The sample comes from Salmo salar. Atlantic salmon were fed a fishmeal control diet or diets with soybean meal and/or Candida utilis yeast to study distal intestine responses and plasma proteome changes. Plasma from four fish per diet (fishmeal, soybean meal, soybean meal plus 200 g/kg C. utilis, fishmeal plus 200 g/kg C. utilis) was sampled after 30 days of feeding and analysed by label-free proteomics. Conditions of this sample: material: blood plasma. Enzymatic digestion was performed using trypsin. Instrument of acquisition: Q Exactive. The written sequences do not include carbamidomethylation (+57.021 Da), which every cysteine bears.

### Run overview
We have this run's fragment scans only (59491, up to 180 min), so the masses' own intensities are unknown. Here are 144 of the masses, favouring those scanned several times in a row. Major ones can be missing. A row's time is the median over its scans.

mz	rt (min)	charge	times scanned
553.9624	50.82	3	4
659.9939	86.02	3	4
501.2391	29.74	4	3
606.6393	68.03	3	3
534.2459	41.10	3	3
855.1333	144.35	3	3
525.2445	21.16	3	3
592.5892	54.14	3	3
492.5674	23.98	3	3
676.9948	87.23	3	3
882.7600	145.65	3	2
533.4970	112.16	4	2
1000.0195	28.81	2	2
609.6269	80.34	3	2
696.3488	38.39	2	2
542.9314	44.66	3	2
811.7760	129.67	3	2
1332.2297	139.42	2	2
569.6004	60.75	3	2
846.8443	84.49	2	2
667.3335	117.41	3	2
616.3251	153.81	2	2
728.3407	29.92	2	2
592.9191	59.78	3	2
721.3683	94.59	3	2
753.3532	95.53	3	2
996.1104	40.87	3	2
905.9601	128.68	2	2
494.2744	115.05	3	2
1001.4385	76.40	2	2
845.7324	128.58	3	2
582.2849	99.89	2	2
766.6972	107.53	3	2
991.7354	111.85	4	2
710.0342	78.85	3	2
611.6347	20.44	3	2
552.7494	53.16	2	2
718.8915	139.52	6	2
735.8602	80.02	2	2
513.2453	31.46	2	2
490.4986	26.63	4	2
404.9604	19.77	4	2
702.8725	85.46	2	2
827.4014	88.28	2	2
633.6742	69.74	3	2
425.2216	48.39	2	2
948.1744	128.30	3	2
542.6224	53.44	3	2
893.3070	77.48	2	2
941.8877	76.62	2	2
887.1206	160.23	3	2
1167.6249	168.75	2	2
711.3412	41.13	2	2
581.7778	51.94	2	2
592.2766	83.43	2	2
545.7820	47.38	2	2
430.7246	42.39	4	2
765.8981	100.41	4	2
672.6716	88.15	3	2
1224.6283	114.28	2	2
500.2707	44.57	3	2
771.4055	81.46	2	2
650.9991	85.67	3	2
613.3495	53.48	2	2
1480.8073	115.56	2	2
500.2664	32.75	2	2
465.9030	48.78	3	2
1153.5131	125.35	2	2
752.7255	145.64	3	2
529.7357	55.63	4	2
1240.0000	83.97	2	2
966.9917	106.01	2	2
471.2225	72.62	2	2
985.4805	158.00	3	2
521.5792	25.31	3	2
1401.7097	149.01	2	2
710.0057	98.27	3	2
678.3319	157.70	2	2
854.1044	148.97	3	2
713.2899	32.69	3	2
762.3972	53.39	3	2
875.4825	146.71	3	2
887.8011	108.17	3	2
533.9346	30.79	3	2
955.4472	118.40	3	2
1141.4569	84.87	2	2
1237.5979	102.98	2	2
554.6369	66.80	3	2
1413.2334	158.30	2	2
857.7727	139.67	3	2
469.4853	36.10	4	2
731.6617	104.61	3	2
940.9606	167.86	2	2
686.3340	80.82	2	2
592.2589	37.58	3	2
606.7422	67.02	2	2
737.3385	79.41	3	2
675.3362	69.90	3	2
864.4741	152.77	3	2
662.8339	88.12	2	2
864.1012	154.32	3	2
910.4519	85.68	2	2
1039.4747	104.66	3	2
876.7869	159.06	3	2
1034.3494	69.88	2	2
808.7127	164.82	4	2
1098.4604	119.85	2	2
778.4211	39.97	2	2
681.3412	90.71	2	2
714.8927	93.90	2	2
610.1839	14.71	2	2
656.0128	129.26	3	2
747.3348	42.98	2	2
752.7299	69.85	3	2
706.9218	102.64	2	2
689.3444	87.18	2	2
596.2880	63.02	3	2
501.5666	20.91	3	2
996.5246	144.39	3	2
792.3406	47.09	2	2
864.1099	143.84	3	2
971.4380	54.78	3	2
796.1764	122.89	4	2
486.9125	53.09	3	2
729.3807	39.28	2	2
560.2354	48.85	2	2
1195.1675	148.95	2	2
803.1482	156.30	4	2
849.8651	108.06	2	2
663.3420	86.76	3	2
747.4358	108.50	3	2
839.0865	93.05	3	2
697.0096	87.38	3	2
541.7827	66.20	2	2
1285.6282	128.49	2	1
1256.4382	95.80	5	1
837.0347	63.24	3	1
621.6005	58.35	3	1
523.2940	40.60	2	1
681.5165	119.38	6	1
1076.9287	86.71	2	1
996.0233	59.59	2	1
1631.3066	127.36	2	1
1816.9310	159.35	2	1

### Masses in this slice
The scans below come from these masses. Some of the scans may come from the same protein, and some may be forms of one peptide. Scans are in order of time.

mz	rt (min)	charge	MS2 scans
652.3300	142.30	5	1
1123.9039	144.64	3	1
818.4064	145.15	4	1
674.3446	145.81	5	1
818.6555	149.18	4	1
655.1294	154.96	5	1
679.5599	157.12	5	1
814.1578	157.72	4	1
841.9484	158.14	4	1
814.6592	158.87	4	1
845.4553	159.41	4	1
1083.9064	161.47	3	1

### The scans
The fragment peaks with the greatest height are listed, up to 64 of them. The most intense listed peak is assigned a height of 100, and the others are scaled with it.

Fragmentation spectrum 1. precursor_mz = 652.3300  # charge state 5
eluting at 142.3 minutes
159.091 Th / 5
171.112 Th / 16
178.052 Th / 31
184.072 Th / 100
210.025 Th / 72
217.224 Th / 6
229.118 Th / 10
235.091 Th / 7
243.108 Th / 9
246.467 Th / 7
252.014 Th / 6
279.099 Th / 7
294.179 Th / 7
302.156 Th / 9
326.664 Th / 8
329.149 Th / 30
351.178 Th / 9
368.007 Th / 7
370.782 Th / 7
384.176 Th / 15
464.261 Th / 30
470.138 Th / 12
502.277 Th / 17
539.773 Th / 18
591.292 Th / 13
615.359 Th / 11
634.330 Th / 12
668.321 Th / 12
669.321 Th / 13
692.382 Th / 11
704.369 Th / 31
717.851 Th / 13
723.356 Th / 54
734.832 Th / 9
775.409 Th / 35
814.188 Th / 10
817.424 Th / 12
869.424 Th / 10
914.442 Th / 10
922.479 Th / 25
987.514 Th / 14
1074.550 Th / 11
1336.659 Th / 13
Proposed peptide: HGGVIMGAIGNAVGLMDDLVGGM(+15.99)SGLSDLHAFK at M+2
How sure: 0.90
From: Hemoglobin subunit alpha (hba, P11251) (or a close relative)
Assigned peaks: 294.179 -> y2, 502.277 -> y4, 615.359 -> y5, 817.424 -> y7, 987.514 -> y9, 1074.550 -> y10, 668.321 -> y13²⁺, 717.851 -> y14²⁺, 351.178 -> b4, 464.261 -> b5, 326.664 -> b7²⁺, 723.356 -> b8, 539.773 -> b12²⁺, 243.108 -> internal-GNA

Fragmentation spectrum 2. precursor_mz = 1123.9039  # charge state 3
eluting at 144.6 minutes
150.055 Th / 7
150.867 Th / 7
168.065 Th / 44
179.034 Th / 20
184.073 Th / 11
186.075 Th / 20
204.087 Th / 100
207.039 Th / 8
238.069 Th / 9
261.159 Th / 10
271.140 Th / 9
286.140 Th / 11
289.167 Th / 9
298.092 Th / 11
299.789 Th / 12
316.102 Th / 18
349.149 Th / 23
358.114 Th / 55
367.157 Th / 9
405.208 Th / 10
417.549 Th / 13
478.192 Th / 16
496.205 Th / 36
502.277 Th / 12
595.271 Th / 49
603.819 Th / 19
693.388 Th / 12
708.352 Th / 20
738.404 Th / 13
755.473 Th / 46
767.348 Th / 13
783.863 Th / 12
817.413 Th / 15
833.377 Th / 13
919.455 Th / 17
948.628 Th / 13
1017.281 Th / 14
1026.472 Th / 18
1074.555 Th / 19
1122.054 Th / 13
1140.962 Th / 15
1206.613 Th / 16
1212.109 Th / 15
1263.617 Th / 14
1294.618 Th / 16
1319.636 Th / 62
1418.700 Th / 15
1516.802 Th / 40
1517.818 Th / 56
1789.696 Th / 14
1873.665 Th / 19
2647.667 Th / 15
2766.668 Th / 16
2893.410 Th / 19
Proposed peptide: KHGGVIMGAIGNAVGLMDDLVGGMSGLSDLHAFK at M+2
How sure: 0.60
From: Hemoglobin subunit alpha (hba, P11251) (or a close relative), if the peptide is right
Assigned peaks: 502.277 -> y4, 817.413 -> y7, 1074.555 -> y10, 1319.636 -> y13, 1418.700 -> y14, 1294.618 -> y26²⁺, 1206.613 -> b13, 603.819 -> b13²⁺, 738.404 -> b16²⁺

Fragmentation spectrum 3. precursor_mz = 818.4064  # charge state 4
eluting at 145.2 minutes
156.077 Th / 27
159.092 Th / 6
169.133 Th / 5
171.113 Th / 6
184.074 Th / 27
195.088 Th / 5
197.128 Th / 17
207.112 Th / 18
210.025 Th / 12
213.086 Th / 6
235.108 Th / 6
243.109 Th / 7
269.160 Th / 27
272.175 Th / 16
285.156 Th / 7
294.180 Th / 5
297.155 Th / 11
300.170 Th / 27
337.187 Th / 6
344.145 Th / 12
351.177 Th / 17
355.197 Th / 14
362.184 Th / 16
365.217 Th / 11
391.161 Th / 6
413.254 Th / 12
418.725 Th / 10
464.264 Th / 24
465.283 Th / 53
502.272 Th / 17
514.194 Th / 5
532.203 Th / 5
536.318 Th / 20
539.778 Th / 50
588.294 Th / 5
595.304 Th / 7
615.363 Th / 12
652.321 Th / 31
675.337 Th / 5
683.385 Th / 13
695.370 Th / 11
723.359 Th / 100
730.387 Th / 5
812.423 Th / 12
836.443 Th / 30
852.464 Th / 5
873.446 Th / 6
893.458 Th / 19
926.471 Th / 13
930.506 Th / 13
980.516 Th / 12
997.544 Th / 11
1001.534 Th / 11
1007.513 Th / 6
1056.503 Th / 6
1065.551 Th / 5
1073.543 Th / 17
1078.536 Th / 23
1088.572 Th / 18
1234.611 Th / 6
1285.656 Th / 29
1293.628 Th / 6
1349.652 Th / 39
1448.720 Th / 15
Proposed peptide: HGGVIMGAIGNAVGLMDDLVGGM(+15.99)SALSDLHAFK at M+1
How sure: 0.99
From: a variant or close relative of Hemoglobin subunit alpha (hba, P11251)
Assigned peaks: 294.180 -> y2, 365.217 -> y3, 502.272 -> y4, 615.363 -> y5, 730.387 -> y6, 930.506 -> y8, 1001.534 -> y9, 1088.572 -> y10, 1349.652 -> y13, 675.337 -> y13²⁺, 1448.720 -> y14, 873.446 -> y26³⁺, 195.088 -> b2, 351.177 -> b4, 464.264 -> b5, 595.304 -> b6, 652.321 -> b7, 723.359 -> b8, 362.184 -> b8²⁺, 836.443 -> b9, 418.725 -> b9²⁺, 893.458 -> b10, 1007.513 -> b11, 1078.536 -> b12, 539.778 -> b12²⁺, 1285.656 -> y13-CH4SO, 695.370 -> a8, 171.113 -> internal-IG, 243.109 -> internal-GNA, 285.156 -> internal-IGN, 344.145 -> internal-DDL

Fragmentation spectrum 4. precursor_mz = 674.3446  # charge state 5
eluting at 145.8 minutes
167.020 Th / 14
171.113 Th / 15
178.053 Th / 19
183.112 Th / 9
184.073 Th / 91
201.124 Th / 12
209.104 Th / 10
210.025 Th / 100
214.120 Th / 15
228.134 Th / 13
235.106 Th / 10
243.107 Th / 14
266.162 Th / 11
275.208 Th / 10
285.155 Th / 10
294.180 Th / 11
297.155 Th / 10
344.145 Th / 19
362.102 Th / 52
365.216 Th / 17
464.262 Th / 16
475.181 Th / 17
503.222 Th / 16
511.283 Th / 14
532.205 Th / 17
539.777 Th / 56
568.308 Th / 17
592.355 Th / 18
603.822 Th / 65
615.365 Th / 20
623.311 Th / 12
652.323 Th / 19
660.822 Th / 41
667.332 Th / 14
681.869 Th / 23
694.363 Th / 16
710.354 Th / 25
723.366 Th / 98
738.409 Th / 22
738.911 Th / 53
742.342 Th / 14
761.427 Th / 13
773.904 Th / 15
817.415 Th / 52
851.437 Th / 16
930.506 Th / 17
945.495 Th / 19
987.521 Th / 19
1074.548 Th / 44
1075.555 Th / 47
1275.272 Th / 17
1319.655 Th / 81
Proposed peptide: KHGGVIMGAIGNAVGLMDDLVGGMSGLSDLHAFK
How sure: 0.90
From: Hemoglobin subunit alpha (hba, P11251) (or a close relative)
Assigned peaks: 294.180 -> y2, 365.216 -> y3, 183.112 -> y3²⁺, 615.365 -> y5, 817.415 -> y7, 930.506 -> y8, 987.521 -> y9, 1074.548 -> y10, 1319.655 -> y13, 266.162 -> b2, 592.355 -> b6, 511.283 -> b11²⁺, 568.308 -> b12²⁺, 603.822 -> b13²⁺, 681.869 -> b15²⁺, 738.409 -> b16²⁺, 623.311 -> y12-NH3²⁺, 214.120 -> internal-GGV, 228.134 -> internal-AVG, 243.107 -> internal-GNA, 285.155 -> internal-IGN, 344.145 -> internal-DDL, 362.102 -> internal-MDD, 475.181 -> internal-LMDD, 1075.555 -> y10 iso1

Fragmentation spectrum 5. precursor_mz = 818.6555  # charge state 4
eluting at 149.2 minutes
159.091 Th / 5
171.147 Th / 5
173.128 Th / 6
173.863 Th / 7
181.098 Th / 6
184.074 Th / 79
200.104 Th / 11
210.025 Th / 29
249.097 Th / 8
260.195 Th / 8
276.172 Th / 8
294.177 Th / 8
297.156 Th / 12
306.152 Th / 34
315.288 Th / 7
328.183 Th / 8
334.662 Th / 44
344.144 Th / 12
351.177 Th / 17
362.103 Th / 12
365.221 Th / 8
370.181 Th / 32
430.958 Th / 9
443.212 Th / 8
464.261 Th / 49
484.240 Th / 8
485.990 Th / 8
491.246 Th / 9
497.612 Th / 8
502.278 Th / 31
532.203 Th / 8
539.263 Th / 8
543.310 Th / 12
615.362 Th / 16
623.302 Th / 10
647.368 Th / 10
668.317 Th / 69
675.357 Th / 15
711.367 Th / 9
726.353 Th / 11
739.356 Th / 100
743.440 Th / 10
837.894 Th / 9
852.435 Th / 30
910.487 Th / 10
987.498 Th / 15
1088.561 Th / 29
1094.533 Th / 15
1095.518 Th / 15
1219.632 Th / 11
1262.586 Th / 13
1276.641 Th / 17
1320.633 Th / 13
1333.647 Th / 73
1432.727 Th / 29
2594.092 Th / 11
Relative to scan 4, this peptide measures about 96.09 Da lighter. Recurring here: that scan's y2, y3 and y5.
Proposed peptide: HGGVIM(+15.99)GAIGNAVGLMDDLVGGM(+15.99)SGLSDLHAFK
How sure: 0.50
Lower-ranked matches: HGGVIM(+15.99)GAIGNAVGLM(+15.99)DDLVGGMSGLSDLHAFK (0.40)
The doubt is over which residue is modified.
From: Hemoglobin subunit alpha (hba, P11251) (or a close relative)
Assigned peaks, taking the likeliest candidate: 294.177 -> y2, 365.221 -> y3, 502.278 -> y4, 615.362 -> y5, 351.177 -> b4, 464.261 -> b5, 306.152 -> b6²⁺, 668.317 -> b7, 334.662 -> b7²⁺, 739.356 -> b8, 370.181 -> b8²⁺, 852.435 -> b9, 1094.533 -> b12, 276.172 -> y2-H2O, 675.357 -> b8-CH4SO, 539.263 -> b12-NH3²⁺, 1262.586 -> b27-H2O²⁺, 344.144 -> internal-DDL, 362.103 -> internal-MDD, 443.212 -> internal-DDLV

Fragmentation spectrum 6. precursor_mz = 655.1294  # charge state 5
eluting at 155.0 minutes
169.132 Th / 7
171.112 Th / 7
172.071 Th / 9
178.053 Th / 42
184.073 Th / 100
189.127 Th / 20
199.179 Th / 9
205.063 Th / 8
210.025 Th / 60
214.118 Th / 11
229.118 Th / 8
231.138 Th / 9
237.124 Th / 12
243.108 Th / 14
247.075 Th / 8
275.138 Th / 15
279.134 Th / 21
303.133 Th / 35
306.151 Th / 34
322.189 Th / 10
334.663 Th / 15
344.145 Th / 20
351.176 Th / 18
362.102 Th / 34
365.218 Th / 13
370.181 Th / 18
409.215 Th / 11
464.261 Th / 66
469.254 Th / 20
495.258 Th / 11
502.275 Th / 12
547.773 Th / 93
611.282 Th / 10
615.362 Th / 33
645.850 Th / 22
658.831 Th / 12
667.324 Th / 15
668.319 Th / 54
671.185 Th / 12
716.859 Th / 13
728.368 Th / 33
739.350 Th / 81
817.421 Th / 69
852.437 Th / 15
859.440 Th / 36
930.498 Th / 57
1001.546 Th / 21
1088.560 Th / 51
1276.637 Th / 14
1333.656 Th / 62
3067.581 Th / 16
Proposed peptide: HGGVIM(+15.99)GAIGNAVGLMDDLVGGM(+15.99)SGLSDLHAFK
How sure: 0.50
Lower-ranked matches: HGGVIM(+15.99)GAIGNAVGLM(+15.99)DDLVGGMSGLSDLHAFK (0.40)
The doubt is over which residue is modified.
From: Hemoglobin subunit alpha (hba, P11251) (or a close relative)
Assigned peaks, taking the likeliest candidate: 365.218 -> y3, 502.275 -> y4, 615.362 -> y5, 817.421 -> y7, 409.215 -> y7²⁺, 930.498 -> y8, 351.176 -> b4, 464.261 -> b5, 306.151 -> b6²⁺, 668.319 -> b7, 334.663 -> b7²⁺, 739.350 -> b8, 370.181 -> b8²⁺, 852.437 -> b9, 547.773 -> b12²⁺, 171.112 -> internal-IG, 172.071 -> internal-GN, 205.063 -> internal-M(+15.99)G, 214.118 -> internal-GGV, 229.118 -> internal-DL, 243.108 -> internal-GNA, 247.075 -> internal-MD, 322.189 -> internal-LHA, 344.145 -> internal-DDL, 362.102 -> internal-MDD, 469.254 -> internal-LHAF

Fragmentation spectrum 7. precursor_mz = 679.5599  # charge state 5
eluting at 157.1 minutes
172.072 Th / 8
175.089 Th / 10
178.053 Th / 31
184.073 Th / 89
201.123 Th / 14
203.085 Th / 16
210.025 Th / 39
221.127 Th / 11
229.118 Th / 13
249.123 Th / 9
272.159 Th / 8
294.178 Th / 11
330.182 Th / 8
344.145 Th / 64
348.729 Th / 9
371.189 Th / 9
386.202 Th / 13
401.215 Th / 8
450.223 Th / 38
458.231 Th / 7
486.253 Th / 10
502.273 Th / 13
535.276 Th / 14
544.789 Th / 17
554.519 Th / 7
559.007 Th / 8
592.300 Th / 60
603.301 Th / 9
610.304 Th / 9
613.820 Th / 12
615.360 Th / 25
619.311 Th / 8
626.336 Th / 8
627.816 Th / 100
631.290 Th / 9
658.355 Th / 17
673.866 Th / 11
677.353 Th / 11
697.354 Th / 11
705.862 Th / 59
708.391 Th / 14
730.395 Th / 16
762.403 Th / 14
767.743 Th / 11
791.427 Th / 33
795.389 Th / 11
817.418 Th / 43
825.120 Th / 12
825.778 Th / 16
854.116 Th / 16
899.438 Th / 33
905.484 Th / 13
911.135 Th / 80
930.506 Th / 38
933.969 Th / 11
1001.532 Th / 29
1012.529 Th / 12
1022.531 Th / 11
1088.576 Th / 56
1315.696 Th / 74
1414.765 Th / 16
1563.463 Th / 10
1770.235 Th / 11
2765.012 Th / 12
Proposed peptide: KHGSTIM(+15.99)GAIGNAVGLIDDLVGGLSALSDLHAFK
How sure: 0.99
From: a variant or close relative of Hemoglobin subunit alpha (hba, P11251)
Assigned peaks: 294.178 -> y2, 502.273 -> y4, 615.360 -> y5, 730.395 -> y6, 817.418 -> y7, 930.506 -> y8, 1001.532 -> y9, 1088.576 -> y10, 544.789 -> y10²⁺, 1315.696 -> y13, 658.355 -> y13²⁺, 1414.765 -> y14, 899.438 -> b9, 450.223 -> b9²⁺, 1012.529 -> b10, 535.276 -> b11²⁺, 592.300 -> b12²⁺, 627.816 -> b13²⁺, 677.353 -> b14²⁺, 705.862 -> b15²⁺, 762.403 -> b16²⁺, 933.969 -> b19²⁺, 619.311 -> b13-NH3²⁺, 697.354 -> b15-NH3²⁺, 172.072 -> internal-GN, 201.123 -> internal-LS, 229.118 -> internal-ID, 272.159 -> internal-LSA, 344.145 -> internal-IDD

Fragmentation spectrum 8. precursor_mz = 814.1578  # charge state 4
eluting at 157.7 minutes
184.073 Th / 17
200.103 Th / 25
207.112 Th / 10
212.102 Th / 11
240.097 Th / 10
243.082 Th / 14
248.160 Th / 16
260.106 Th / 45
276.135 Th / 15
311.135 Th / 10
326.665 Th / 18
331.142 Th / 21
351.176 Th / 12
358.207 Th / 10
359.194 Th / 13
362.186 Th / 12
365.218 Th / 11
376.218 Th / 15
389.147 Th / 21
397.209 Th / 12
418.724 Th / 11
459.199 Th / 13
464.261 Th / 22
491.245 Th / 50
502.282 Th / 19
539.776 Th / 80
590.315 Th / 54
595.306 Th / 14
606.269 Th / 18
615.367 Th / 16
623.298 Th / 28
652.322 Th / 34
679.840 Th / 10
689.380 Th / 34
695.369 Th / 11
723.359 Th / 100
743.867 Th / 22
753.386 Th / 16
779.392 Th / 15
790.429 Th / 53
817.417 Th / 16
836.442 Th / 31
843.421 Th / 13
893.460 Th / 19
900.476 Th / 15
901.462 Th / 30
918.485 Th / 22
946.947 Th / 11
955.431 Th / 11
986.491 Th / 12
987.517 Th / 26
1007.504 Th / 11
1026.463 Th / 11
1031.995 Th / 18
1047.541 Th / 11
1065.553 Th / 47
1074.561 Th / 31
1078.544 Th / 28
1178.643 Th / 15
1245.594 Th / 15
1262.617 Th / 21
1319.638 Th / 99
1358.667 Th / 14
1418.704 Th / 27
Proposed peptide: HGGVIMGAIGNAVGLMDDLVGGMSALSDLHAFK
How sure: 0.90
From: a variant or close relative of Hemoglobin subunit alpha (hba, P11251)
Assigned peaks: 365.218 -> y3, 502.282 -> y4, 615.367 -> y5, 817.417 -> y7, 351.176 -> b4, 464.261 -> b5, 595.306 -> b6, 652.322 -> b7, 326.665 -> b7²⁺, 723.359 -> b8, 362.186 -> b8²⁺, 836.442 -> b9, 418.724 -> b9²⁺, 893.460 -> b10, 1007.504 -> b11, 1078.544 -> b12, 539.776 -> b12²⁺, 1262.617 -> b27²⁺, 695.369 -> a8, 260.106 -> internal-MGA, 359.194 -> internal-SALS

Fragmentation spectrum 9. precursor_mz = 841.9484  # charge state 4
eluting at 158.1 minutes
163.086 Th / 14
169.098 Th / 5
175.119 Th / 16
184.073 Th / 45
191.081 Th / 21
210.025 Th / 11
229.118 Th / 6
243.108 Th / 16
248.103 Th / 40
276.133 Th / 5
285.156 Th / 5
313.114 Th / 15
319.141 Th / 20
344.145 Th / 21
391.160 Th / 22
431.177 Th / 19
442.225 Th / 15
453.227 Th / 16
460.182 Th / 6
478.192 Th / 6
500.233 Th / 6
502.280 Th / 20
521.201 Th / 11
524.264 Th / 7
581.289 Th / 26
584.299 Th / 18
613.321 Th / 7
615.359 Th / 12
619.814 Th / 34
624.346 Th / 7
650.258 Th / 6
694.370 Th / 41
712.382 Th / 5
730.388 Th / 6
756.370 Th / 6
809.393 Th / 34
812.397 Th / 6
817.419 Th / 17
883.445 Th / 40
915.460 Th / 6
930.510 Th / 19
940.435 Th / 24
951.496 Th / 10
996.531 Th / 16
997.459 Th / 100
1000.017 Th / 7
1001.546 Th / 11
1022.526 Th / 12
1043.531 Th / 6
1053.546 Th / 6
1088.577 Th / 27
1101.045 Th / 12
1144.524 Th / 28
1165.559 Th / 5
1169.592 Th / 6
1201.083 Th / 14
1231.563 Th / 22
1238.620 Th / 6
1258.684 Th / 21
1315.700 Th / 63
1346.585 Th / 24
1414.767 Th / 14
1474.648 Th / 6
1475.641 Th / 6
Proposed peptide: KHGSTIMGAIGNAVGVIDDLVGGLSALSDLHAFK at M+1
How sure: 0.99
From: a variant or close relative of Hemoglobin subunit alpha (hba, P11251)
Assigned peaks: 502.280 -> y4, 615.359 -> y5, 730.388 -> y6, 817.419 -> y7, 930.510 -> y8, 1001.546 -> y9, 1088.577 -> y10, 1258.684 -> y12, 1315.700 -> y13, 1414.767 -> y14, 624.346 -> b6, 812.397 -> b8, 883.445 -> b9, 442.225 -> b9²⁺, 996.531 -> b10, 1053.546 -> b11, 584.299 -> b12²⁺, 1238.620 -> b13, 619.814 -> b13²⁺, 712.382 -> y6-H2O, 243.108 -> internal-GNA, 285.156 -> internal-IGN, 344.145 -> internal-IDD

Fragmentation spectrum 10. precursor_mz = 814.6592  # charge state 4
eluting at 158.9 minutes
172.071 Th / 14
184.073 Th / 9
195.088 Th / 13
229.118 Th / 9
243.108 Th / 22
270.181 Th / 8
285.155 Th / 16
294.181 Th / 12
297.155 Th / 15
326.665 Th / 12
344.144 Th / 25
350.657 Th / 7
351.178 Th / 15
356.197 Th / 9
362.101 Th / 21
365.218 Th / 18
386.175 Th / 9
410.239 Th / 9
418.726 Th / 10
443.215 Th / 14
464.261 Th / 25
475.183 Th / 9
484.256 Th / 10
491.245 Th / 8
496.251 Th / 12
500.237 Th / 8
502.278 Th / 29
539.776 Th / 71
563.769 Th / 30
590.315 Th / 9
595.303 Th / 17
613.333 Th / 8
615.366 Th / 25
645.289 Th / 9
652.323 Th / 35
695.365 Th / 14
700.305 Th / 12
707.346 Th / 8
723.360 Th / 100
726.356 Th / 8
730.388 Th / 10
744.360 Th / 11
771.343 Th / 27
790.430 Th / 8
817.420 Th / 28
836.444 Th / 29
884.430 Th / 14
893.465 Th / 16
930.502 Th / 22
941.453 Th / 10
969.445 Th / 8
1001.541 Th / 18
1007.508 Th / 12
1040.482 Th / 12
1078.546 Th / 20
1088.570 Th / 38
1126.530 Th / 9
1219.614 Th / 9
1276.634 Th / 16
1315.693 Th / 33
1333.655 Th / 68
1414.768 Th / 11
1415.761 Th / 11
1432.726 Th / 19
Relative to scan 4, this peptide measures about 112.08 Da lighter. Shared peaks include scan 4's y2, y3, y5, y7 and y8.
Proposed peptide: HGGVIMGAIGNAVGLMDDLVGGM(+15.99)SGLSDLHAFK
How sure: 0.55
Lower-ranked matches: HGGVIMGAIGNAVGLM(+15.99)DDLVGGMSGLSDLHAFK (0.35)
The doubt is over which residue is modified.
From: Hemoglobin subunit alpha (hba, P11251) (or a close relative)
Assigned peaks, taking the likeliest candidate: 294.181 -> y2, 365.218 -> y3, 502.278 -> y4, 615.366 -> y5, 730.388 -> y6, 817.420 -> y7, 930.502 -> y8, 195.088 -> b2, 351.178 -> b4, 464.261 -> b5, 595.303 -> b6, 652.323 -> b7, 326.665 -> b7²⁺, 723.360 -> b8, 836.444 -> b9, 418.726 -> b9²⁺, 893.465 -> b10, 1007.508 -> b11, 1078.546 -> b12, 539.776 -> b12²⁺, 1126.530 -> b24-NH3²⁺, 695.365 -> a8, 172.071 -> internal-GN, 229.118 -> internal-DL, 243.108 -> internal-GNA, 270.181 -> internal-GVI, 285.155 -> internal-IGN, 344.144 -> internal-DDL, 362.101 -> internal-MDD, 443.215 -> internal-DDLV, 475.183 -> internal-LMDD

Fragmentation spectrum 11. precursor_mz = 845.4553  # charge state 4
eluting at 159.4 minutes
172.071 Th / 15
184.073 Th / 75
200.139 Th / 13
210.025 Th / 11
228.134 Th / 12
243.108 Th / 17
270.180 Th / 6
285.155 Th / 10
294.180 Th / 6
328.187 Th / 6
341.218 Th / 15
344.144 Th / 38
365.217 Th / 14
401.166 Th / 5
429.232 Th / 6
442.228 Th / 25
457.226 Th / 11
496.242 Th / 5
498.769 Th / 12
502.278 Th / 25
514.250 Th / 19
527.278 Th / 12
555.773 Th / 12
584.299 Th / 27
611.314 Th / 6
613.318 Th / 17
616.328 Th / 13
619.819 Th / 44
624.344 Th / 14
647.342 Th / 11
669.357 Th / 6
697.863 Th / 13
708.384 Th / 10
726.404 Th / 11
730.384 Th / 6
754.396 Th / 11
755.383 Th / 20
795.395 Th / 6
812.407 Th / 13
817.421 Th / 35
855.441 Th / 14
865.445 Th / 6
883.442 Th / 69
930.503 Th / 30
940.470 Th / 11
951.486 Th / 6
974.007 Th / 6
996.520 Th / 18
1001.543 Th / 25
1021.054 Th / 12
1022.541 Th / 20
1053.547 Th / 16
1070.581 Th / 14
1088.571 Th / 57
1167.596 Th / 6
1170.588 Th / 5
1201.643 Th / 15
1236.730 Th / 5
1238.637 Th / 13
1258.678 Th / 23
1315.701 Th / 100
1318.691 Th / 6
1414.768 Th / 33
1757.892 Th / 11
Proposed peptide: KHGSTIMGAIGNAVGLIDDLVGGLSALSDLHAFK at M+1
How sure: 0.99
From: a variant or close relative of Hemoglobin subunit alpha (hba, P11251)
Assigned peaks: 294.180 -> y2, 365.217 -> y3, 502.278 -> y4, 730.384 -> y6, 817.421 -> y7, 930.503 -> y8, 1001.543 -> y9, 1088.571 -> y10, 1201.643 -> y11, 1258.678 -> y12, 1315.701 -> y13, 1414.768 -> y14, 1757.892 -> y17, 1021.054 -> y20²⁺, 1070.581 -> y21²⁺, 624.344 -> b6, 755.383 -> b7, 812.407 -> b8, 883.442 -> b9, 442.228 -> b9²⁺, 996.520 -> b10, 498.769 -> b10²⁺, 1053.547 -> b11, 527.278 -> b11²⁺, 1167.596 -> b12, 584.299 -> b12²⁺, 1238.637 -> b13, 619.819 -> b13²⁺, 669.357 -> b14²⁺, 697.863 -> b15²⁺, 754.396 -> b16²⁺, 865.445 -> b9-H2O, 611.314 -> b13-NH3²⁺, 974.007 -> b20-NH3²⁺, 172.071 -> internal-GN, 228.134 -> internal-AVG, 243.108 -> internal-GNA, 270.180 -> internal-VGL, 285.155 -> internal-IGN, 328.187 -> internal-DLV, 341.218 -> internal-AVGL, 344.144 -> internal-IDD, 429.232 -> internal-LSDL, 457.226 -> internal-LIDD

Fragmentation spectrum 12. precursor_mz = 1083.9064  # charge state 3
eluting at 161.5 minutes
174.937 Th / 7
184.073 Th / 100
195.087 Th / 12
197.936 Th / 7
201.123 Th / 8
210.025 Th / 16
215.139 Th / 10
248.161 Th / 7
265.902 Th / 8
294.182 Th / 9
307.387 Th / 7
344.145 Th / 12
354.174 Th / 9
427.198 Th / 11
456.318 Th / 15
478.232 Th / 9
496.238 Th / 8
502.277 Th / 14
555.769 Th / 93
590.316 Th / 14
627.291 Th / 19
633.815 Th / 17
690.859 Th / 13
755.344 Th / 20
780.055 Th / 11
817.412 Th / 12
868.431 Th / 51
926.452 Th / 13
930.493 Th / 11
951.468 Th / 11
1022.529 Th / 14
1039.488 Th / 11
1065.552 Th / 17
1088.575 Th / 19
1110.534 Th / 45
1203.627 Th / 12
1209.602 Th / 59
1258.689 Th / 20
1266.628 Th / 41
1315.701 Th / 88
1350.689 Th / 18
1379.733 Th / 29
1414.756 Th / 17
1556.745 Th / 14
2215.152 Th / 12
Against scan 7, the neutral mass is about 144.07 Da lighter. Shared peaks include that scan's y2, y4, y7, y8, y10, y13 and y14. Moved by the same mass, divided by the ion's charge: scan 7's b13²⁺ to 555.769 (b12²⁺ here), b15²⁺ to 633.815 (b14²⁺ here).
Proposed peptide: HGSTIMGAIGNAVGLIDDLVGGLSALSDLHAFK
How sure: 0.99
From: a variant or close relative of Hemoglobin subunit alpha (hba, P11251)
Assigned peaks: 294.182 -> y2, 502.277 -> y4, 817.412 -> y7, 930.493 -> y8, 1088.575 -> y10, 1258.689 -> y12, 1315.701 -> y13, 1414.756 -> y14, 195.087 -> b2, 627.291 -> b6, 755.344 -> b8, 868.431 -> b9, 1039.488 -> b11, 1110.534 -> b12, 555.769 -> b12²⁺, 1209.602 -> b13, 1266.628 -> b14, 633.815 -> b14²⁺, 1379.733 -> b15, 478.232 -> b5-H2O, 201.123 -> internal-LS, 215.139 -> internal-TI, 344.145 -> internal-IDD

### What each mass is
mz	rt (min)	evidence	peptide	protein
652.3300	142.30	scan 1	HGGVIMGAIGNAVGLMDDLVGGM(+15.99)SGLSDLHAFK at M+2	hba (or a close relative)
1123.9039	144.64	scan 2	KHGGVIMGAIGNAVGLMDDLVGGMSGLSDLHAFK at M+2 (uncertain)	hba (or a close relative), if the peptide is right
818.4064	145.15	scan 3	HGGVIMGAIGNAVGLMDDLVGGM(+15.99)SALSDLHAFK at M+1	a variant or close relative of hba
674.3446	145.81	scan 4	KHGGVIMGAIGNAVGLMDDLVGGMSGLSDLHAFK	hba (or a close relative)
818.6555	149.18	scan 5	HGGVIM(+15.99)GAIGNAVGLMDDLVGGM(+15.99)SGLSDLHAFK (site uncertain)	hba (or a close relative)
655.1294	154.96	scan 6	HGGVIM(+15.99)GAIGNAVGLMDDLVGGM(+15.99)SGLSDLHAFK (site uncertain)	hba (or a close relative)
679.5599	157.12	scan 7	KHGSTIM(+15.99)GAIGNAVGLIDDLVGGLSALSDLHAFK	a variant or close relative of hba
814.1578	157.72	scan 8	HGGVIMGAIGNAVGLMDDLVGGMSALSDLHAFK	a variant or close relative of hba
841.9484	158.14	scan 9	KHGSTIMGAIGNAVGVIDDLVGGLSALSDLHAFK at M+1	a variant or close relative of hba
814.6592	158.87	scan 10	HGGVIMGAIGNAVGLMDDLVGGM(+15.99)SGLSDLHAFK (site uncertain)	hba (or a close relative)
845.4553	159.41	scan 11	KHGSTIMGAIGNAVGLIDDLVGGLSALSDLHAFK at M+1	a variant or close relative of hba
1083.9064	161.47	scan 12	HGSTIMGAIGNAVGLIDDLVGGLSALSDLHAFK	a variant or close relative of hba

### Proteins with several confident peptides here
- Scans 1, 3, 4, 5, 6, 7, 8, 9, 10, 11 and 12: 6 peptides of Hemoglobin subunit alpha (hba, P11251) or of its close relatives. Scan 2 may belong here too.